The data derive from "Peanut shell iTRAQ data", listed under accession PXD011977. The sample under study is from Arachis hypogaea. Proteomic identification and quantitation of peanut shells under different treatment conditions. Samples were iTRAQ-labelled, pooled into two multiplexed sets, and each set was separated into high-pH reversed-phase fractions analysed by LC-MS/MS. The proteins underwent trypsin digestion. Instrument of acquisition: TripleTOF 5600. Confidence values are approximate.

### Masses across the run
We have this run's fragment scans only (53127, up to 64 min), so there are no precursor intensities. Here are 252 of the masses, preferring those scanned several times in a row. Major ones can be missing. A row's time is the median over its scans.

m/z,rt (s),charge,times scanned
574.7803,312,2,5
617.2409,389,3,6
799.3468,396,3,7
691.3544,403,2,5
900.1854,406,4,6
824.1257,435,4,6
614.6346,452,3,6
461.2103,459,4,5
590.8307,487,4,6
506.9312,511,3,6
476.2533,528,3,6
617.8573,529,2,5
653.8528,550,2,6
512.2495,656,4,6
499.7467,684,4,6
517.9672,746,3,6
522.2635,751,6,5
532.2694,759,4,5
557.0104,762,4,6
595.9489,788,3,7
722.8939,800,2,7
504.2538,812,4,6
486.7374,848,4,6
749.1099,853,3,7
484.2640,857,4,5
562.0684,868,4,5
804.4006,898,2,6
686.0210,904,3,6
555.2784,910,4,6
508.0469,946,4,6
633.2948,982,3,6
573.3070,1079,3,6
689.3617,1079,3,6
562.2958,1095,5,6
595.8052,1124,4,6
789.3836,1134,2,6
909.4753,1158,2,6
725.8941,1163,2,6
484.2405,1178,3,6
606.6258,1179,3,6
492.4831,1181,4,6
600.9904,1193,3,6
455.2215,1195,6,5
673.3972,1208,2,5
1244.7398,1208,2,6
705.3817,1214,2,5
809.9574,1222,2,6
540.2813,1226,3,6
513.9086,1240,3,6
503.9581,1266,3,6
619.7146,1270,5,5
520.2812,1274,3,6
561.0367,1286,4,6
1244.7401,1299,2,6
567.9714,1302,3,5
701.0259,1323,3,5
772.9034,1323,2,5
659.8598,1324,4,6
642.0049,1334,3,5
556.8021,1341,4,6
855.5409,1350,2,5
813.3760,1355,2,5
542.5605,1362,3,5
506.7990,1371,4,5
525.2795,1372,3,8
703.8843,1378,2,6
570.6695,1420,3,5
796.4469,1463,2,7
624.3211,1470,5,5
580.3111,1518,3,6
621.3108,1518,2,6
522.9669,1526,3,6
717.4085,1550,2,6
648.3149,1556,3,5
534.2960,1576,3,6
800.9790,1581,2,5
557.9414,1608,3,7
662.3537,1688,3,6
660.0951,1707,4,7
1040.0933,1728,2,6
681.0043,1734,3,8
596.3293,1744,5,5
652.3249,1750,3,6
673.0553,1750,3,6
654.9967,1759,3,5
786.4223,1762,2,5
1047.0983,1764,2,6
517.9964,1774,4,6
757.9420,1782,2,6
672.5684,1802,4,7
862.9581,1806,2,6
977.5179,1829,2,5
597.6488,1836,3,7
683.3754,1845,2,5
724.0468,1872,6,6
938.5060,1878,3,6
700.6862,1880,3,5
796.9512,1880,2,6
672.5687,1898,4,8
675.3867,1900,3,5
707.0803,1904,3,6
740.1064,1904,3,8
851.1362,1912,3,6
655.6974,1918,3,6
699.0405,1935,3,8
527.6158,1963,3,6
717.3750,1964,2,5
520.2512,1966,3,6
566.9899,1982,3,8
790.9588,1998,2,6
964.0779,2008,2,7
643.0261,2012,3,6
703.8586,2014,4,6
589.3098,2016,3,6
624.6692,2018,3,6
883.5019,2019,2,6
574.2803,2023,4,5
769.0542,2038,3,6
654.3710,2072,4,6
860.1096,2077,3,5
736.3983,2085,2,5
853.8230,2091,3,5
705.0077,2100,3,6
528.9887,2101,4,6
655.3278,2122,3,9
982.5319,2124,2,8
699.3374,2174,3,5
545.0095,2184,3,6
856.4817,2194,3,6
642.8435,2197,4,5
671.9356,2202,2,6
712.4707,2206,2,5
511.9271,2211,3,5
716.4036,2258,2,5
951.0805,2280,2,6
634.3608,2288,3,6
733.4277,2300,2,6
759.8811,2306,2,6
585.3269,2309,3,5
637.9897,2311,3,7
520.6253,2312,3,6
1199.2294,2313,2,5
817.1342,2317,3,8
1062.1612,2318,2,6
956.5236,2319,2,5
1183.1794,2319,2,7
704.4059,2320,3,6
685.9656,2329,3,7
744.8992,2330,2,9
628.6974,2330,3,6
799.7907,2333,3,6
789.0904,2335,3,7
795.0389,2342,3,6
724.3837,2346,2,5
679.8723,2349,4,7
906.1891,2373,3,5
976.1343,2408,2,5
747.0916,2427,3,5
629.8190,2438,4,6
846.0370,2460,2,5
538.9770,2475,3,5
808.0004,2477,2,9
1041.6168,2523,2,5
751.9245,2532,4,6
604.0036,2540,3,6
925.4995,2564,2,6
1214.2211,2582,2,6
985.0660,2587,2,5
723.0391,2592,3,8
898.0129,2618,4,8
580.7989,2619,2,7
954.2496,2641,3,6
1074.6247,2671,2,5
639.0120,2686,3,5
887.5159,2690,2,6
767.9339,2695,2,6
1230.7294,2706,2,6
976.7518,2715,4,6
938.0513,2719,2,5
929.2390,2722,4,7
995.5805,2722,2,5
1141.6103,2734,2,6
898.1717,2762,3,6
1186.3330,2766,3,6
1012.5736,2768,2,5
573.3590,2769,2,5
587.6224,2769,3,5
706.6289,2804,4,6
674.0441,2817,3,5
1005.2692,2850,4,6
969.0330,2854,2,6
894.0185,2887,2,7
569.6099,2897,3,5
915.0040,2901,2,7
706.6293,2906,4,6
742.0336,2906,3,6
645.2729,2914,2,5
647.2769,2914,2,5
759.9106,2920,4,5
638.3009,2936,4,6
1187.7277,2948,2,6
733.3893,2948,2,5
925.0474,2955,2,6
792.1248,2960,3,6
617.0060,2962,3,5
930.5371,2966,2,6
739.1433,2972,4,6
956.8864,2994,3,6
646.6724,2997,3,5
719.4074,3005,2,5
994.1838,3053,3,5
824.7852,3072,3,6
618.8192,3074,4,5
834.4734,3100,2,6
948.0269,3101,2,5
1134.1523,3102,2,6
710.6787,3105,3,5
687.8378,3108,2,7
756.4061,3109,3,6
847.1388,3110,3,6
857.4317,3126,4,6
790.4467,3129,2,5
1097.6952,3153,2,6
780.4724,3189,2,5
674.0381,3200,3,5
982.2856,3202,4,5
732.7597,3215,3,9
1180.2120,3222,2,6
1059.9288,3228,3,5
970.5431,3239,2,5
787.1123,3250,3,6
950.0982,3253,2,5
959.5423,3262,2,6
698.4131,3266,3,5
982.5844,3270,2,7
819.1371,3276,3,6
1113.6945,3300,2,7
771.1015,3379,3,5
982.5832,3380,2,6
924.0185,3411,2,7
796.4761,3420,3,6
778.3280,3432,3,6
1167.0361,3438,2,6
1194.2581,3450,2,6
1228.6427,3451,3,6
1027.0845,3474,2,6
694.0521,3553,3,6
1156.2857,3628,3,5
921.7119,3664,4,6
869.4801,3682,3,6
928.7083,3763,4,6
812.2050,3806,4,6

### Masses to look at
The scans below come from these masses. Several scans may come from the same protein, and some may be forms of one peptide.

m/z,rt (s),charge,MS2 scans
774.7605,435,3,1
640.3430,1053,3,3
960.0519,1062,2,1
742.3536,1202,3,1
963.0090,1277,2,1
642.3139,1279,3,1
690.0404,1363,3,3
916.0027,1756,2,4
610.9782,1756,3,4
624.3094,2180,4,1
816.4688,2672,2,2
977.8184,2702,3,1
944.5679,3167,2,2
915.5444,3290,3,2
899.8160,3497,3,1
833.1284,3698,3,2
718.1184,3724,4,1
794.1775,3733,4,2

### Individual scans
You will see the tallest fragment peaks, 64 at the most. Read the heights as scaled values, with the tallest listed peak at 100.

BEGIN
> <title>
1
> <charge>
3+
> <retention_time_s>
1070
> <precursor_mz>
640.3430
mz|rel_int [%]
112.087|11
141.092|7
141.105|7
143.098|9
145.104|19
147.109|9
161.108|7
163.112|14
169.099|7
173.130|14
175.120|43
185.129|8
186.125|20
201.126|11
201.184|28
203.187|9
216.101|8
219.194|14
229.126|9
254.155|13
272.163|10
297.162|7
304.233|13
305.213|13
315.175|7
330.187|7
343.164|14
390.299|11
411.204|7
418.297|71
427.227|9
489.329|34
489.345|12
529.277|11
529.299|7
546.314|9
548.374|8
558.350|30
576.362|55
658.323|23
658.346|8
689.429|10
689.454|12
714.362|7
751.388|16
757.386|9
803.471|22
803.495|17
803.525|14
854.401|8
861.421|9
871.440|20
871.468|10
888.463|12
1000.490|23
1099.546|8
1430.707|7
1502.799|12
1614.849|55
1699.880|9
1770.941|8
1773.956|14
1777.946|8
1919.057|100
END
Fragment assignments:
* 175.120 = y1+
* 546.314 = y4+
* 888.463 = y7+
* 1430.707 = y12+
* 751.388 = y13++
* 418.297 = b1+
* 489.329 = b2+
* 576.362 = b3+
* 689.454 = b4+
* 803.495 = b5+
* 529.277 = y4-NH3+
* 658.323 = y5-NH3+
* 757.386 = y6-NH3+
* 871.440 = y7-NH3+
* 1000.490 = y8-NH3+
* 1099.546 = y9-NH3+
* 558.350 = b3-H2O+
* 390.299 = a1+
* 548.374 = a3+
* 1919.057 = precursor+
* 272.163 = int ASI
* 343.164 = int NVE
* 112.087 = R-NH3 immonium
* 305.213 = tag ion
First choice: [+304.2054]-LASINVENVETNRR 99%
Source protein: a variant or close relative of Fructose-bisphosphate aldolase (Ahy_A07g032979, T2B9M0)

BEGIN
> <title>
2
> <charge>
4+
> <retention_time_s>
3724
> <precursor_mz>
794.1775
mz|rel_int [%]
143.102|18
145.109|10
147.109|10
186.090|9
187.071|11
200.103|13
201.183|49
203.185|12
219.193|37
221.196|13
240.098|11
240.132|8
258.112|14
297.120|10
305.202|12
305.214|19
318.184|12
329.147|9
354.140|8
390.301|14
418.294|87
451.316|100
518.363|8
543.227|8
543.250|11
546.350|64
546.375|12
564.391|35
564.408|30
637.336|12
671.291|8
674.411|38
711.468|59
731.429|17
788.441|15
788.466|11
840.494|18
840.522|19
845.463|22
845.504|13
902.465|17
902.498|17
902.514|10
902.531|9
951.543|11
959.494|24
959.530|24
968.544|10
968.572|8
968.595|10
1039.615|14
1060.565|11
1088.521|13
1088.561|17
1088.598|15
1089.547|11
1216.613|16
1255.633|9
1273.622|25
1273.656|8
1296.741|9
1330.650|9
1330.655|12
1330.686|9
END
Fragment assignments:
* 451.316 = y1+
* 564.408 = y2+
* 711.468 = y3+
* 840.522 = y4+
* 968.572 = y5+
* 1039.615 = y6+
* 1296.741 = y9+
* 418.294 = b1+
* 546.350 = b2+
* 674.411 = b3+
* 731.429 = b4+
* 788.466 = b5+
* 845.463 = b6+
* 902.498 = b7+
* 959.530 = b8+
* 1088.561 = b9+
* 1216.613 = b10+
* 1273.656 = b11+
* 1330.655 = b12+
* 951.543 = y5-NH3+
* 1255.633 = b11-H2O+
* 390.301 = a1+
* 518.363 = a2+
* 1060.565 = a9+
* 187.071 = int GE
* 200.103 = int AQ
* 329.147 = int AQE
First choice: [+304.2054]-LQQGGGGGEQGGFLGMVGSLAQEFLK[+304.2054] 99%
Source protein: Peptidase C14 caspase domain-containing protein (Ahy_B01g056446, A0A445AYU9)

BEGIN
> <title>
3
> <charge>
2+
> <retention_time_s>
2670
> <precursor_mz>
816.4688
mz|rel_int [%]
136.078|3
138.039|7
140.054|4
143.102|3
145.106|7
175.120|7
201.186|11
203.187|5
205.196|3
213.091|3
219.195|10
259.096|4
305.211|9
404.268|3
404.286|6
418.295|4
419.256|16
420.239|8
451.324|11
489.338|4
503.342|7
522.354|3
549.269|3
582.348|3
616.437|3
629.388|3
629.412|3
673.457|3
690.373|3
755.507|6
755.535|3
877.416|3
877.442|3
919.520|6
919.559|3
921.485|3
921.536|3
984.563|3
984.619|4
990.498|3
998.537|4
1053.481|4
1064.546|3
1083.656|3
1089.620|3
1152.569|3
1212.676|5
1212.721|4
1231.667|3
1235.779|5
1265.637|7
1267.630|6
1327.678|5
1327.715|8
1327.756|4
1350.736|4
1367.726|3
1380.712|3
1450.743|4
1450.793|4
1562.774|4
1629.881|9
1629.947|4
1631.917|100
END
Fragment assignments:
* 175.120 = y1+
* 755.507 = y6+
* 1083.656 = y10+
* 1212.676 = y11+
* 420.239 = b1+
* 877.416 = b6+
* 990.498 = b7+
* 1231.667 = b9+
* 1327.715 = b10-NH3+
* 1631.917 = precursor+
* 305.211 = tag ion
First choice: [+304.2054]-DEVGGDLLQLIR 90%
Source protein: Ornithine cyclodeaminase (Ahy_A09g046137, A0A445BNY0)

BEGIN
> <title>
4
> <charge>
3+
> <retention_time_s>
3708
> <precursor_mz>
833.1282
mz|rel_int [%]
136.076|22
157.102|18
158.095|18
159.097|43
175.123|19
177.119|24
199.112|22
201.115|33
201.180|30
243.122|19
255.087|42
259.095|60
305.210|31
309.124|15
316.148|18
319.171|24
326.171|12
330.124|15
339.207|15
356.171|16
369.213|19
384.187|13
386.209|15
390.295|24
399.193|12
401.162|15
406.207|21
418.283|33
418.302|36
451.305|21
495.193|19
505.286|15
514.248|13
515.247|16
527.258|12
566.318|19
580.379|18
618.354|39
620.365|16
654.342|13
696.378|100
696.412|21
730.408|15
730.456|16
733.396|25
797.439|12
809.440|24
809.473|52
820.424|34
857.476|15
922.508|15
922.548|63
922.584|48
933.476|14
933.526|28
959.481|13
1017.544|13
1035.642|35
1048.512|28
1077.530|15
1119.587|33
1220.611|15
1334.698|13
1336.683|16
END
Fragment assignments:
* 319.171 = y3+
* 406.207 = y4+
* 618.354 = y6+
* 733.396 = y7+
* 820.424 = y8+
* 1048.512 = y10+
* 1220.611 = y12+
* 418.302 = b1+
* 696.378 = b3+
* 809.473 = b4+
* 922.548 = b5+
* 1035.642 = b6+
* 158.095 = y1-NH3+
* 390.295 = a1+
* 136.076 = Y immonium
* 305.210 = tag ion
First choice: [+304.2054]-LYDLLLQNTADLSDLVSSGR 99%
Source protein: Signal recognition particle subunit SRP68 (Ahy_B08g089044, A0A444XXH6)

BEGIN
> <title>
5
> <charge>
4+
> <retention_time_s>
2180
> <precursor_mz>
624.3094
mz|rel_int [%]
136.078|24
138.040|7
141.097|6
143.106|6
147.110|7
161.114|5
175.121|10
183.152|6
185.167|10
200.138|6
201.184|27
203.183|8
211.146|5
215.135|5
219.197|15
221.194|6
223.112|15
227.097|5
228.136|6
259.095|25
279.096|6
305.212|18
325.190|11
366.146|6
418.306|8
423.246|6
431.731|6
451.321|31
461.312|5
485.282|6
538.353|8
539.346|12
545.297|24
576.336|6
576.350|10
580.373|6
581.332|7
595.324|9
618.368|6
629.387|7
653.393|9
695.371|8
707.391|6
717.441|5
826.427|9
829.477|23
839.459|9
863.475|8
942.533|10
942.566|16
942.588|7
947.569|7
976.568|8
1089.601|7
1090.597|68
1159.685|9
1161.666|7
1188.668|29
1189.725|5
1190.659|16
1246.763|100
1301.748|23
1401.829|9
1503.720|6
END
Fragment assignments: no assignments
First choice: not identified

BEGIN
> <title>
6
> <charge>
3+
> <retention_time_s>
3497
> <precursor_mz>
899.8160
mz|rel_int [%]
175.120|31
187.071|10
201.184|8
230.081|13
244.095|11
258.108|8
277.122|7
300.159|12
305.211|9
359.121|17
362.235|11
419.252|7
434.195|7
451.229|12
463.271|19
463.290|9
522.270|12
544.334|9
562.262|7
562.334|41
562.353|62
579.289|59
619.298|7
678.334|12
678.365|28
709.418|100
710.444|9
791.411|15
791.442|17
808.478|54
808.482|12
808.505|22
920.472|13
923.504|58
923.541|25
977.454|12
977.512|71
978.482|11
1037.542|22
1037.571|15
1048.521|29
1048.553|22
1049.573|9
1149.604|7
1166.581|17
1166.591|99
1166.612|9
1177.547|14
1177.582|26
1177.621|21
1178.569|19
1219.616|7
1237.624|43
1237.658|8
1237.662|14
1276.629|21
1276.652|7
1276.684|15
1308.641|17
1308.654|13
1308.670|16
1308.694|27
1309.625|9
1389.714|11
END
Fragment assignments:
* 175.120 = y1+
* 451.229 = y3+
* 522.270 = y4+
* 579.289 = y5+
* 678.365 = y6+
* 791.442 = y7+
* 920.472 = y8+
* 977.512 = y9+
* 1048.553 = y10+
* 1177.582 = y11+
* 1276.652 = y12+
* 1389.714 = y13+
* 362.235 = b1+
* 463.290 = b2+
* 562.353 = b3+
* 709.418 = b4+
* 808.482 = b5+
* 923.504 = b6+
* 1037.571 = b7+
* 1166.591 = b8+
* 1237.624 = b9+
* 1308.670 = b10+
* 434.195 = y3-NH3+
* 562.262 = y5-NH3+
* 544.334 = b3-H2O+
* 1219.616 = b9-H2O+
* 187.071 = int GE
* 244.095 = int NE
* 258.108 = int EAG
* 359.121 = int DNE
* 305.211 = tag ion
First choice: [+304.2054]-GTVFVDNEAALVEAGELVGAFER 99%
Source protein: Ornithine cyclodeaminase (Ahy_A09g046137, A0A445BNY0)

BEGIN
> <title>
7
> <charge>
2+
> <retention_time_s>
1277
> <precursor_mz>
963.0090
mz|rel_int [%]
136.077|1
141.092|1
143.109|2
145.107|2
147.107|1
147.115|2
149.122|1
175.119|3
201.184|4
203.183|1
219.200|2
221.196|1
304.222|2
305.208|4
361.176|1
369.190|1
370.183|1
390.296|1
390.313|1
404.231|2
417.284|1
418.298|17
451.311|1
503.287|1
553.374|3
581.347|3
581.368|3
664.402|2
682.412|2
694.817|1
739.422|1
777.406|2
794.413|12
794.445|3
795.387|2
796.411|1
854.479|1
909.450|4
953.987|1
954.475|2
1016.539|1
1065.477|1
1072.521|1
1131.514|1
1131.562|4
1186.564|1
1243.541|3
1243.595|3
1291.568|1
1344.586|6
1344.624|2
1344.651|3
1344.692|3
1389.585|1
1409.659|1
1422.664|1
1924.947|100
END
Fragment assignments:
* 175.119 = y1+
* 404.231 = y3+
* 503.287 = y4+
* 794.413 = y6+
* 909.450 = y7+
* 1072.521 = y8+
* 1186.564 = y9+
* 1344.624 = y11+
* 418.298 = b1+
* 581.368 = b2+
* 682.412 = b3+
* 739.422 = b4+
* 1016.539 = b6+
* 1131.562 = b7+
* 1422.664 = b9+
* 664.402 = b3-H2O+
* 390.296 = a1+
* 553.374 = a2+
* 953.987 = precursor-H2O++
* 954.475 = precursor-NH3++
* 136.077 = Y immonium
First choice: [+304.2054]-LYTGNYDQYVQTR 99%
Source protein: ABC transporter domain-containing protein (Ahy_A08g039361, A0A445BWK1)

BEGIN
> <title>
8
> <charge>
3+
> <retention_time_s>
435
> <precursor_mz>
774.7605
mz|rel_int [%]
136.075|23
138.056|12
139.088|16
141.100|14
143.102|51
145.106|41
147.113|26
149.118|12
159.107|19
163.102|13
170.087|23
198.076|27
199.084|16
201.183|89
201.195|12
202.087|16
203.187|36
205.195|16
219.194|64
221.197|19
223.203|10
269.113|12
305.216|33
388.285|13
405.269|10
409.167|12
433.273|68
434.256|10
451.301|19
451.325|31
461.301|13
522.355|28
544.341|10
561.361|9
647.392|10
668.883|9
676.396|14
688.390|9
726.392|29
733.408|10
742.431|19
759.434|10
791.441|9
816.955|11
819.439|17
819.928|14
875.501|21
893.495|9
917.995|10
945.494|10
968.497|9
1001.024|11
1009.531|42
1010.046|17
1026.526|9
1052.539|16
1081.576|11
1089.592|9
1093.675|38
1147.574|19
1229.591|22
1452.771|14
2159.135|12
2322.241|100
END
Fragment assignments:
* 451.325 = y1+
* 522.355 = y2+
* 742.431 = y4+
* 1229.591 = y8+
* 945.494 = y11++
* 433.273 = b1+
* 1093.675 = b4+
* 668.883 = b6++
* 726.392 = b7++
* 819.439 = b9++
* 968.497 = y6-H2O+
* 405.269 = a1+
* 136.075 = Y immonium
First choice: [+304.2054]-QK[+304.2054]LDENDEGYAK[+304.2054] 99%
Source protein: Peptidase C14 caspase domain-containing protein (Ahy_B01g056446, A0A445AYU9)

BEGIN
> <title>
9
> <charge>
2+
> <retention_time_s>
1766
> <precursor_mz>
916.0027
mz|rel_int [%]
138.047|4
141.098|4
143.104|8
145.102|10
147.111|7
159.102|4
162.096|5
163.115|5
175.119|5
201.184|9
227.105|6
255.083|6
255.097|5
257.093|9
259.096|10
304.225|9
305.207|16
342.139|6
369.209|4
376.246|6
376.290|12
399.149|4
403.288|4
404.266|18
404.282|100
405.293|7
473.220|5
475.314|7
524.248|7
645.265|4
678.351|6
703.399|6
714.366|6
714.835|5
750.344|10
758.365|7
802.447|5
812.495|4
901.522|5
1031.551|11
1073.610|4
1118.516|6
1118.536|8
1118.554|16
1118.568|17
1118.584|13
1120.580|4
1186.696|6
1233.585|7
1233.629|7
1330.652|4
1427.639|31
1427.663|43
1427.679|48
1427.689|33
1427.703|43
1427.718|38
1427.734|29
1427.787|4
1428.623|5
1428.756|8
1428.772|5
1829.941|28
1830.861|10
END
Fragment assignments:
* 175.119 = y1+
* 750.344 = y5+
* 1031.551 = y8+
* 1118.568 = y9+
* 1233.585 = y10+
* 1330.652 = y11+
* 1427.689 = y12+
* 404.282 = b1+
* 376.290 = a1+
First choice: [+304.2054]-VPPDSPLAPEWYR 99%
Source protein: C2 domain-containing protein (Ahy_A02g010083, A0A445EJ13)

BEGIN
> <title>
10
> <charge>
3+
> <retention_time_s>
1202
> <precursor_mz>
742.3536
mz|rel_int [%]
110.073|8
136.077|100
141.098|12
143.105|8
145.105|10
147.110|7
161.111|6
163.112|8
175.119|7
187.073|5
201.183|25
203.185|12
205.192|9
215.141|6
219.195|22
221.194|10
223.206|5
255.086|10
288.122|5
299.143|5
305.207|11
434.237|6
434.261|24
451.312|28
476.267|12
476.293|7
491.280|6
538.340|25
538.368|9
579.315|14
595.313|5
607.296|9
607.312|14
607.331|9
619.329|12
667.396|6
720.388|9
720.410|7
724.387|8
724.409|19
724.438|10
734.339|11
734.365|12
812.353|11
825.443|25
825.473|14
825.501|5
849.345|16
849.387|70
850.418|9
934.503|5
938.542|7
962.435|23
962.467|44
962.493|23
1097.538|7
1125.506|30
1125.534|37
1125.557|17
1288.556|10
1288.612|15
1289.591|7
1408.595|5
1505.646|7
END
Fragment assignments:
* 175.119 = y1+
* 595.313 = y4+
* 812.353 = y6+
* 1408.595 = y11+
* 1505.646 = y12+
* 607.312 = b4+
* 720.410 = b5+
First choice: [+304.2054]-GGGMIPPDQQQGC[+57.0215]LC[+57.0215]FR 90%
Source protein: non-specific serine/threonine protein kinase (Ahy_B05g076096, A0A444Z2L7)

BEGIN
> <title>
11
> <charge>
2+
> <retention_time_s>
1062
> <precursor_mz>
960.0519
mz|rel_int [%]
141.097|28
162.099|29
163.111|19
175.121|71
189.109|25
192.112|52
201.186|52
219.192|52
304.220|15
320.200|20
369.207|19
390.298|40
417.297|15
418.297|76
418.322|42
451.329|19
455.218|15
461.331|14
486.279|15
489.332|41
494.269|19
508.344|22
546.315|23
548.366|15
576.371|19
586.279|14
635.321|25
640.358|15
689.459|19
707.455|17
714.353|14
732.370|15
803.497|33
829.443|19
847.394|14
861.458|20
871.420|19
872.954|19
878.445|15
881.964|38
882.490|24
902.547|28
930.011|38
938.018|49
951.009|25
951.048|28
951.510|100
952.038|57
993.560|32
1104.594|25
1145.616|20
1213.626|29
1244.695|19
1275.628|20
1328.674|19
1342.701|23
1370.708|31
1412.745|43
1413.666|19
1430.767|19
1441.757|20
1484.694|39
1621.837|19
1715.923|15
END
Same neutral mass as scan 1, in a different charge state and at about the same time. The peaks in common include that scan's b1+, b2+, b3+, b4+, b5+, y1+ and y4+.
Fragment assignments:
* 175.121 = y1+
* 546.315 = y4+
* 418.297 = b1+
* 489.332 = b2+
* 576.371 = b3+
* 689.459 = b4+
* 803.497 = b5+
* 902.547 = b6+
* 1244.695 = b9+
* 1412.745 = y12-H2O+
* 390.298 = a1+
* 461.331 = a2+
* 548.366 = a3+
* 951.048 = precursor-H2O++
* 951.510 = precursor-NH3++
First choice: [+304.2054]-LASINVENVETNRR 99%
Source protein: a variant or close relative of Fructose-bisphosphate aldolase (Ahy_A07g032979, T2B9M0)

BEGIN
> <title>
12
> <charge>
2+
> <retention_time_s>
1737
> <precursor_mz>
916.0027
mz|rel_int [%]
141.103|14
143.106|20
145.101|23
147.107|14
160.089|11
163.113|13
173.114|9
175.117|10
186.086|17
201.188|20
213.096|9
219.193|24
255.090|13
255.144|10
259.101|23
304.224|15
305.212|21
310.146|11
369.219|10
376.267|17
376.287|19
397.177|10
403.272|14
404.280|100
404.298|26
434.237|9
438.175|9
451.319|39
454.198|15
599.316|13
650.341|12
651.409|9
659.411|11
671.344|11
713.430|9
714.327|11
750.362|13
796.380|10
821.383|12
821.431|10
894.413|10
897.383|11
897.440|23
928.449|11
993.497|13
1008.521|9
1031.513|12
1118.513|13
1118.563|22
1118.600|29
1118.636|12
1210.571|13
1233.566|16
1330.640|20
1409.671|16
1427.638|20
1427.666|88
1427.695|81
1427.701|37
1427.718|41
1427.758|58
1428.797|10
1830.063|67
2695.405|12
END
Same precursor as scan 9 and at about the same time. Shared peaks include that scan's b1+, y1+, y9+, y10+, y11+ and y12+.
Fragment assignments:
* 175.117 = y1+
* 750.362 = y5+
* 821.383 = y6+
* 1031.513 = y8+
* 1118.563 = y9+
* 1233.566 = y10+
* 1330.640 = y11+
* 1427.695 = y12+
* 404.280 = b1+
* 1409.671 = y12-H2O+
* 376.287 = a1+
* 305.212 = tag ion
First choice: [+304.2054]-VPPDSPLAPEWYR 99%
Source protein: C2 domain-containing protein (Ahy_A02g010083, A0A445EJ13)

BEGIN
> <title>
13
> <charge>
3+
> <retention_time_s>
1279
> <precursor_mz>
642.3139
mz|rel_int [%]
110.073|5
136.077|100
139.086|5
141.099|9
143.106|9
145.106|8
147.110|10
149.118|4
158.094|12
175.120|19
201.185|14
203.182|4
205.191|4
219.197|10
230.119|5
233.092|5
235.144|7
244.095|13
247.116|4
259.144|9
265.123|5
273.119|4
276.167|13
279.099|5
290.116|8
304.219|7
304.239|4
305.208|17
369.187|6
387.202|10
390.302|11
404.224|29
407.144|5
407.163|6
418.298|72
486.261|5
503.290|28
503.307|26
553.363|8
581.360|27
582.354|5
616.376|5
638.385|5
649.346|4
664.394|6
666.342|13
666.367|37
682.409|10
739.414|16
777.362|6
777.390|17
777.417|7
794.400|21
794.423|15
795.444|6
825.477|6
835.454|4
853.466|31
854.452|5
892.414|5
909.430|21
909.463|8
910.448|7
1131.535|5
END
The same neutral mass as scan 7, in a different charge state and at about the same time. The peaks in common include scan 7's b1+, b2+, b3+, y1+, y3+, y4+, y6+ and y7+.
Fragment assignments:
* 175.120 = y1+
* 276.167 = y2+
* 404.224 = y3+
* 503.290 = y4+
* 666.367 = y5+
* 794.423 = y6+
* 909.430 = y7+
* 418.298 = b1+
* 581.360 = b2+
* 682.409 = b3+
* 853.466 = b5+
* 158.094 = y1-NH3+
* 259.144 = y2-NH3+
* 387.202 = y3-NH3+
* 486.261 = y4-NH3+
* 777.390 = y6-NH3+
* 892.414 = y7-NH3+
* 664.394 = b3-H2O+
* 835.454 = b5-H2O+
* 390.302 = a1+
* 553.363 = a2+
* 825.477 = a5+
* 244.095 = int DQ
* 273.119 = int TGN
* 279.099 = int YD
* 136.077 = Y immonium
First choice: [+304.2054]-LYTGNYDQYVQTR 99%
Source protein: ABC transporter domain-containing protein (Ahy_A08g039361, A0A445BWK1)

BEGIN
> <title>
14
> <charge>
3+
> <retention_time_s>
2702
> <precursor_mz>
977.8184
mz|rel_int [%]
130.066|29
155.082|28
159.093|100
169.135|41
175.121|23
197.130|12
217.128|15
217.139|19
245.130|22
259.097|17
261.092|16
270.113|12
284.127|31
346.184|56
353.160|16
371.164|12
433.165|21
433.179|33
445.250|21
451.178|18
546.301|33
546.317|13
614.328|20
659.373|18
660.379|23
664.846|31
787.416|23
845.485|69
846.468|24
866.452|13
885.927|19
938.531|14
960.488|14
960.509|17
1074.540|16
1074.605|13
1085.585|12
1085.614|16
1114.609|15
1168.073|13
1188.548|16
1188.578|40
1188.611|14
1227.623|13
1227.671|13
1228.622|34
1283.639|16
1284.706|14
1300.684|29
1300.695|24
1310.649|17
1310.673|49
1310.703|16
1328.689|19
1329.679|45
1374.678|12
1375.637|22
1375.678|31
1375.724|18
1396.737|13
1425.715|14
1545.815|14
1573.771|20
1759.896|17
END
Fragment assignments:
* 175.121 = y1+
* 346.184 = y4+
* 1283.639 = y15+
* 1425.715 = y17+
* 1227.623 = b21-H2O++
First choice: [+42.0106]-MAMAMTK[+304.2054]TFFAAAPSFAVHGGGGGGGR 35% / [+304.2054]-NYPQHM[+15.9949]APRSGYGSGWEQRPHR 20%
Source protein: ACT domain-containing protein ACR (Ahy_A09g041958, A0A445BEA7), if the peptide is right

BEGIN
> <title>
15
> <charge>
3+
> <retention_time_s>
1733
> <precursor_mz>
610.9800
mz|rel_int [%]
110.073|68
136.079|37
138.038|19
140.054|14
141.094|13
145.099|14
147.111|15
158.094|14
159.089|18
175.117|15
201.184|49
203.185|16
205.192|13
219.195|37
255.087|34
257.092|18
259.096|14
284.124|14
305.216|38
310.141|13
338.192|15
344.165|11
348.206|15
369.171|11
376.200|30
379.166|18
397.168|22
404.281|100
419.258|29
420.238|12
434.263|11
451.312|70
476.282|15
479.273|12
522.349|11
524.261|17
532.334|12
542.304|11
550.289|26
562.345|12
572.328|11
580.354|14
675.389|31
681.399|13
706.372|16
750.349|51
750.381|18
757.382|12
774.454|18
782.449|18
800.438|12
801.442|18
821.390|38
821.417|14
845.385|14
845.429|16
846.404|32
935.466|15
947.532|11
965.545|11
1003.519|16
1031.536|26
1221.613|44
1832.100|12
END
Same neutral mass as scan 9, in a different charge state. Recurring here: scan 9's b1+, y1+, y5+ and y8+.
Fragment assignments:
* 175.117 = y1+
* 524.261 = y3+
* 750.349 = y5+
* 821.390 = y6+
* 1031.536 = y8+
* 404.281 = b1+
* 800.438 = b5+
* 158.094 = y1-NH3+
* 782.449 = b5-H2O+
* 310.141 = int PPD
* 397.168 = int PPDS
* 159.089 = W immonium
First choice: [+304.2054]-VPPDSPLAPEWYR 99%
Source protein: C2 domain-containing protein (Ahy_A02g010083, A0A445EJ13)

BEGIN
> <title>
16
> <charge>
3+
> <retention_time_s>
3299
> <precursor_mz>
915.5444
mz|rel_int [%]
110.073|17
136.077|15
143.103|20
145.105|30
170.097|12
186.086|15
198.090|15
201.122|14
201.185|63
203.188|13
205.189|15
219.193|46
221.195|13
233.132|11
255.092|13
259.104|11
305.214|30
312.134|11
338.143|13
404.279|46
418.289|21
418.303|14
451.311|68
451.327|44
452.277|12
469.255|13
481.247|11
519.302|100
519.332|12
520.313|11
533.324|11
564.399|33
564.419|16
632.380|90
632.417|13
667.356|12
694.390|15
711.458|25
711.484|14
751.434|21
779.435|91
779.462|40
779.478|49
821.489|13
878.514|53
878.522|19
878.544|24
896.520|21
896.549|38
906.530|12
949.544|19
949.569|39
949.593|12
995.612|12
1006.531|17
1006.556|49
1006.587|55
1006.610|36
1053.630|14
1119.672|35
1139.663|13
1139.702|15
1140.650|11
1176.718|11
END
Fragment assignments:
* 451.311 = y1+
* 564.399 = y2+
* 711.458 = y3+
* 896.549 = y5+
* 995.612 = y6+
* 1139.663 = y8+
* 404.279 = b1+
* 519.302 = b2+
* 632.380 = b3+
* 779.462 = b4+
* 878.522 = b5+
* 949.569 = b6+
* 1006.587 = b7+
* 1119.672 = b8+
First choice: [+304.2054]-VDIFVAGIGTGGTISGVGQFLK[+304.2054] 99%
Source protein: Cysteine synthase (Ahy_A03g011429, A0A445DQT8)

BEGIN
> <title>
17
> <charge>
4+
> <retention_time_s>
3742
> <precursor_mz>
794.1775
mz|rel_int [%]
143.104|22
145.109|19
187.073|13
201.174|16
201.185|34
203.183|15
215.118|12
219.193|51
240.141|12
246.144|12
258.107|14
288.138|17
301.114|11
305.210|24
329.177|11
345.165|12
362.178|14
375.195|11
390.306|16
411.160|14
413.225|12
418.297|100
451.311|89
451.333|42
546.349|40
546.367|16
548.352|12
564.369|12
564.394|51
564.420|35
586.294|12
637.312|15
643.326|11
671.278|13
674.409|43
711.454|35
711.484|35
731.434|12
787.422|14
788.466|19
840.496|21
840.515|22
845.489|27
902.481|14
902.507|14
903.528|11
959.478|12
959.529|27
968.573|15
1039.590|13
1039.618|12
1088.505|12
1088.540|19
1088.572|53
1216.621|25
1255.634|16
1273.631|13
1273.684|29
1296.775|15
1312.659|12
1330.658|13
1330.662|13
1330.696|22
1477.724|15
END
The same precursor as scan 2 and at about the same time. Recurring here: that scan's b11+, b12+, y1+, y2+, y3+, y4+, y5+ and y6+.
Fragment assignments:
* 451.311 = y1+
* 564.394 = y2+
* 711.484 = y3+
* 840.515 = y4+
* 968.573 = y5+
* 1039.618 = y6+
* 418.297 = b1+
* 546.349 = b2+
* 674.409 = b3+
* 731.434 = b4+
* 788.466 = b5+
* 845.489 = b6+
* 902.507 = b7+
* 959.529 = b8+
* 1088.572 = b9+
* 1216.621 = b10+
* 1273.631 = b11+
* 1330.662 = b12+
* 1477.724 = b13+
* 1255.634 = b11-H2O+
* 1312.659 = b12-H2O+
* 390.306 = a1+
* 187.073 = int GE
* 258.107 = int EQ
* 288.138 = int GMV
* 301.114 = int GGGE
* 305.210 = tag ion
First choice: [+304.2054]-LQQGGGGGEQGGFLGMVGSLAQEFLK[+304.2054] 99%
Source protein: Peptidase C14 caspase domain-containing protein (Ahy_B01g056446, A0A445AYU9)

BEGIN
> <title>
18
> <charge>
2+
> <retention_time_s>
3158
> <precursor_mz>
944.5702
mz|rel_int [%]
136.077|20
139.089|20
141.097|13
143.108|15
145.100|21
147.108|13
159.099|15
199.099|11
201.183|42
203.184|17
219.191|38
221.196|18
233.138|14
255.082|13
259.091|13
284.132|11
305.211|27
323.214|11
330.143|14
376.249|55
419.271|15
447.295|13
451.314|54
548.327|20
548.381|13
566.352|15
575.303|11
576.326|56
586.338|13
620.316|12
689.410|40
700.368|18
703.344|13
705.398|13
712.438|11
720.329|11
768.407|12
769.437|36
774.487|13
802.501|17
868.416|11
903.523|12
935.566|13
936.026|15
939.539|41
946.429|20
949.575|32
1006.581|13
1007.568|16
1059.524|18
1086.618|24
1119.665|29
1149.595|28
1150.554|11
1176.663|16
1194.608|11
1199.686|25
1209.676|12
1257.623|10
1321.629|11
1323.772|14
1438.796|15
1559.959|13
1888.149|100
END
Fragment assignments:
* 451.314 = y1+
* 712.438 = y3+
* 769.437 = y4+
* 939.539 = y6+
* 1086.618 = y7+
* 1199.686 = y8+
* 376.249 = b1+
* 447.295 = b2+
* 576.326 = b3+
* 689.410 = b4+
* 802.501 = b5+
* 949.575 = b6+
* 1006.581 = b7+
* 1119.665 = b8+
* 1323.772 = b10+
* 548.327 = a3+
* 935.566 = precursor-H2O++
* 936.026 = precursor-NH3++
* 305.211 = tag ion
First choice: [+304.2054]-AAEILFGLGFNK[+304.2054] 99%
Source protein: ABC transporter domain-containing protein (Ahy_A08g039361, A0A445BWK1)

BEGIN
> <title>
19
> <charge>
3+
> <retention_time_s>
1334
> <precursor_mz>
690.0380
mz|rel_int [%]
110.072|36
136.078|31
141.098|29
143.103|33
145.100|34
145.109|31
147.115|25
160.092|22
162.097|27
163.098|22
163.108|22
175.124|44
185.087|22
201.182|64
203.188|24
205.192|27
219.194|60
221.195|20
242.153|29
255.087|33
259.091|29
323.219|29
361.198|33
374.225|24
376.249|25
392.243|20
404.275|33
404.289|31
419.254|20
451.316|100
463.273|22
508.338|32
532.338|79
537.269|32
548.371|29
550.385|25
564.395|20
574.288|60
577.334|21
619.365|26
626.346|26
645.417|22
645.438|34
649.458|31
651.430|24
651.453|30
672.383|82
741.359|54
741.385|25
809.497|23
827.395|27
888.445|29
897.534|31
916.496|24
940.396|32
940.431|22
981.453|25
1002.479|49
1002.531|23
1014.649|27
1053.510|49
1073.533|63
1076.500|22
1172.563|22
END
Fragment assignments:
* 451.316 = y1+
* 564.395 = y2+
* 651.430 = y3+
* 809.497 = y5+
* 392.243 = b1+
* 463.273 = b2+
* 626.346 = b3+
* 741.385 = b4+
* 888.445 = b5+
* 1002.479 = b6+
* 1073.533 = b7+
* 136.078 = Y immonium
First choice: [+304.2054]-SAYDFNAVSSASLK[+304.2054] 99%
Source protein: ACT domain-containing protein ACR (Ahy_A09g041958, A0A445BEA7)

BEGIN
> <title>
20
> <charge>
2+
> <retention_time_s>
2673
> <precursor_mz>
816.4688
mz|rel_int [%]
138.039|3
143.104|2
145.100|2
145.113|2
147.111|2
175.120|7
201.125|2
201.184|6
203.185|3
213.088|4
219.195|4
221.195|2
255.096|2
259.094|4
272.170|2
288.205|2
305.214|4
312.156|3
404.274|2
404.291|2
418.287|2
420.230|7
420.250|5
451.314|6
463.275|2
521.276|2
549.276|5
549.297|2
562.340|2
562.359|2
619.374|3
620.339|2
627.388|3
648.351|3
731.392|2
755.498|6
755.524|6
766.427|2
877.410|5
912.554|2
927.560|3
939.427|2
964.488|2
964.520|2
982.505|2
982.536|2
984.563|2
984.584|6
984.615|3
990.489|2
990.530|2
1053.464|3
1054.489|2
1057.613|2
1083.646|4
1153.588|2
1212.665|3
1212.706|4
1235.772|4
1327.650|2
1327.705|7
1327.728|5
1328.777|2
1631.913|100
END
The same precursor as scan 3 and at about the same time. Recurring here: scan 3's b6+, b7+, y1+, y6+ and y10+.
Fragment assignments:
* 175.120 = y1+
* 288.205 = y2+
* 755.524 = y6+
* 927.560 = y8+
* 984.584 = y9+
* 1083.646 = y10+
* 1212.706 = y11+
* 549.276 = b2+
* 648.351 = b3+
* 877.410 = b6+
* 990.489 = b7+
* 1327.705 = b10-NH3+
* 305.214 = tag ion
First choice: [+304.2054]-DEVGGDLLQLIR 99%
Source protein: Ornithine cyclodeaminase (Ahy_A09g046137, A0A445BNY0)

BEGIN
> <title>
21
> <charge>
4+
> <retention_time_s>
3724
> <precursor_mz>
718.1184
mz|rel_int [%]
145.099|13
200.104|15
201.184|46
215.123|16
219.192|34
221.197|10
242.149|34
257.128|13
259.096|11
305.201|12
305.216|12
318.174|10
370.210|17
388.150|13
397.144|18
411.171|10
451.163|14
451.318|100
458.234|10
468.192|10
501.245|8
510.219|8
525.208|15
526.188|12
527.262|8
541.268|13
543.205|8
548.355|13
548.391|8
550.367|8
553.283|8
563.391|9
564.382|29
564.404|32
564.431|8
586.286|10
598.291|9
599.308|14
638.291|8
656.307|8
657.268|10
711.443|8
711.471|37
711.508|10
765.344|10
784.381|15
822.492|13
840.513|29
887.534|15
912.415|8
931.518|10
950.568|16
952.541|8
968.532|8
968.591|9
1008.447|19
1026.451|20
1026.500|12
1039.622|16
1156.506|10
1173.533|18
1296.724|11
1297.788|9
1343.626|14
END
Relative to scan 2, the neutral mass is about 304.24 Da lighter. Shared peaks include scan 2's y1+, y2+, y3+, y4+, y5+, y6+ and y9+.
Fragment assignments:
* 451.318 = y1+
* 564.404 = y2+
* 711.471 = y3+
* 840.513 = y4+
* 968.591 = y5+
* 1039.622 = y6+
* 1296.724 = y9+
* 242.149 = b2+
* 370.210 = b3+
* 541.268 = b6+
* 598.291 = b7+
* 912.415 = b10+
* 1026.451 = b12+
* 1173.533 = b13+
* 1343.626 = b15+
* 822.492 = y4-H2O+
* 950.568 = y5-H2O+
* 638.291 = b8-NH3+
* 1008.447 = b12-H2O+
* 1156.506 = b13-NH3+
* 200.104 = int AQ
First choice: LQQGGGGGEQGGFLGMVGSLAQEFLK[+304.2054] 99%
Source protein: Peptidase C14 caspase domain-containing protein (Ahy_B01g056446, A0A445AYU9)

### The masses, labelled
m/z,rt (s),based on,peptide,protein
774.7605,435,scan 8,[+304.2054]-QK[+304.2054]LDENDEGYAK[+304.2054],Peptidase C14 caspase domain-containing protein (A0A445AYU9)
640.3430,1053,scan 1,[+304.2054]-LASINVENVETNRR,a variant or close relative of Fructose-bisphosphate aldolase (T2B9M0)
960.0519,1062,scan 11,[+304.2054]-LASINVENVETNRR,a variant or close relative of Fructose-bisphosphate aldolase (T2B9M0)
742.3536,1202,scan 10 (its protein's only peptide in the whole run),[+304.2054]-GGGMIPPDQQQGC[+57.0215]LC[+57.0215]FR,non-specific serine/threonine protein kinase (A0A444Z2L7) (rests on one peptide)
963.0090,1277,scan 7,[+304.2054]-LYTGNYDQYVQTR,ABC transporter domain-containing protein (A0A445BWK1)
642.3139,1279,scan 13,[+304.2054]-LYTGNYDQYVQTR,ABC transporter domain-containing protein (A0A445BWK1)
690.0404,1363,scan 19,[+304.2054]-SAYDFNAVSSASLK[+304.2054],ACT domain-containing protein ACR (A0A445BEA7)
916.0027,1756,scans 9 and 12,[+304.2054]-VPPDSPLAPEWYR,C2 domain-containing protein (A0A445EJ13)
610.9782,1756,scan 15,[+304.2054]-VPPDSPLAPEWYR,C2 domain-containing protein (A0A445EJ13)
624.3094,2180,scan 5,not assigned,-
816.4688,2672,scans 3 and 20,[+304.2054]-DEVGGDLLQLIR,Ornithine cyclodeaminase (A0A445BNY0)
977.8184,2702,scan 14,[+42.0106]-MAMAMTK[+304.2054]TFFAAAPSFAVHGGGGGGGR (only a guess),"ACT domain-containing protein ACR (A0A445BEA7), if the peptide is right"
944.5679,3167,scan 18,[+304.2054]-AAEILFGLGFNK[+304.2054],ABC transporter domain-containing protein (A0A445BWK1)
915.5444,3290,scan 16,[+304.2054]-VDIFVAGIGTGGTISGVGQFLK[+304.2054],Cysteine synthase (A0A445DQT8)
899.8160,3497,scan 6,[+304.2054]-GTVFVDNEAALVEAGELVGAFER,Ornithine cyclodeaminase (A0A445BNY0)
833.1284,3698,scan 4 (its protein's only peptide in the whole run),[+304.2054]-LYDLLLQNTADLSDLVSSGR,Signal recognition particle subunit SRP68 (A0A444XXH6) (rests on one peptide)
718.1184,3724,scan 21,LQQGGGGGEQGGFLGMVGSLAQEFLK[+304.2054],Peptidase C14 caspase domain-containing protein (A0A445AYU9)
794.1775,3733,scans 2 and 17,[+304.2054]-LQQGGGGGEQGGFLGMVGSLAQEFLK[+304.2054],Peptidase C14 caspase domain-containing protein (A0A445AYU9)

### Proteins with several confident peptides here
- Scans 2, 8, 17 and 21: 2 peptides of Peptidase C14 caspase domain-containing protein (Ahy_B01g056446, A0A445AYU9). These scans cover residues 278-315 of its 421 residues.
- Scans 3, 6 and 20: 2 peptides of Ornithine cyclodeaminase (Ahy_A09g046137, A0A445BNY0). These scans cover residues 254-276 and 282-293 of its 331 residues.
- Scans 7, 13 and 18: 2 peptides of ABC transporter domain-containing protein (Ahy_A08g039361, A0A445BWK1). These scans cover residues 195-206 and 292-304 of its 598 residues.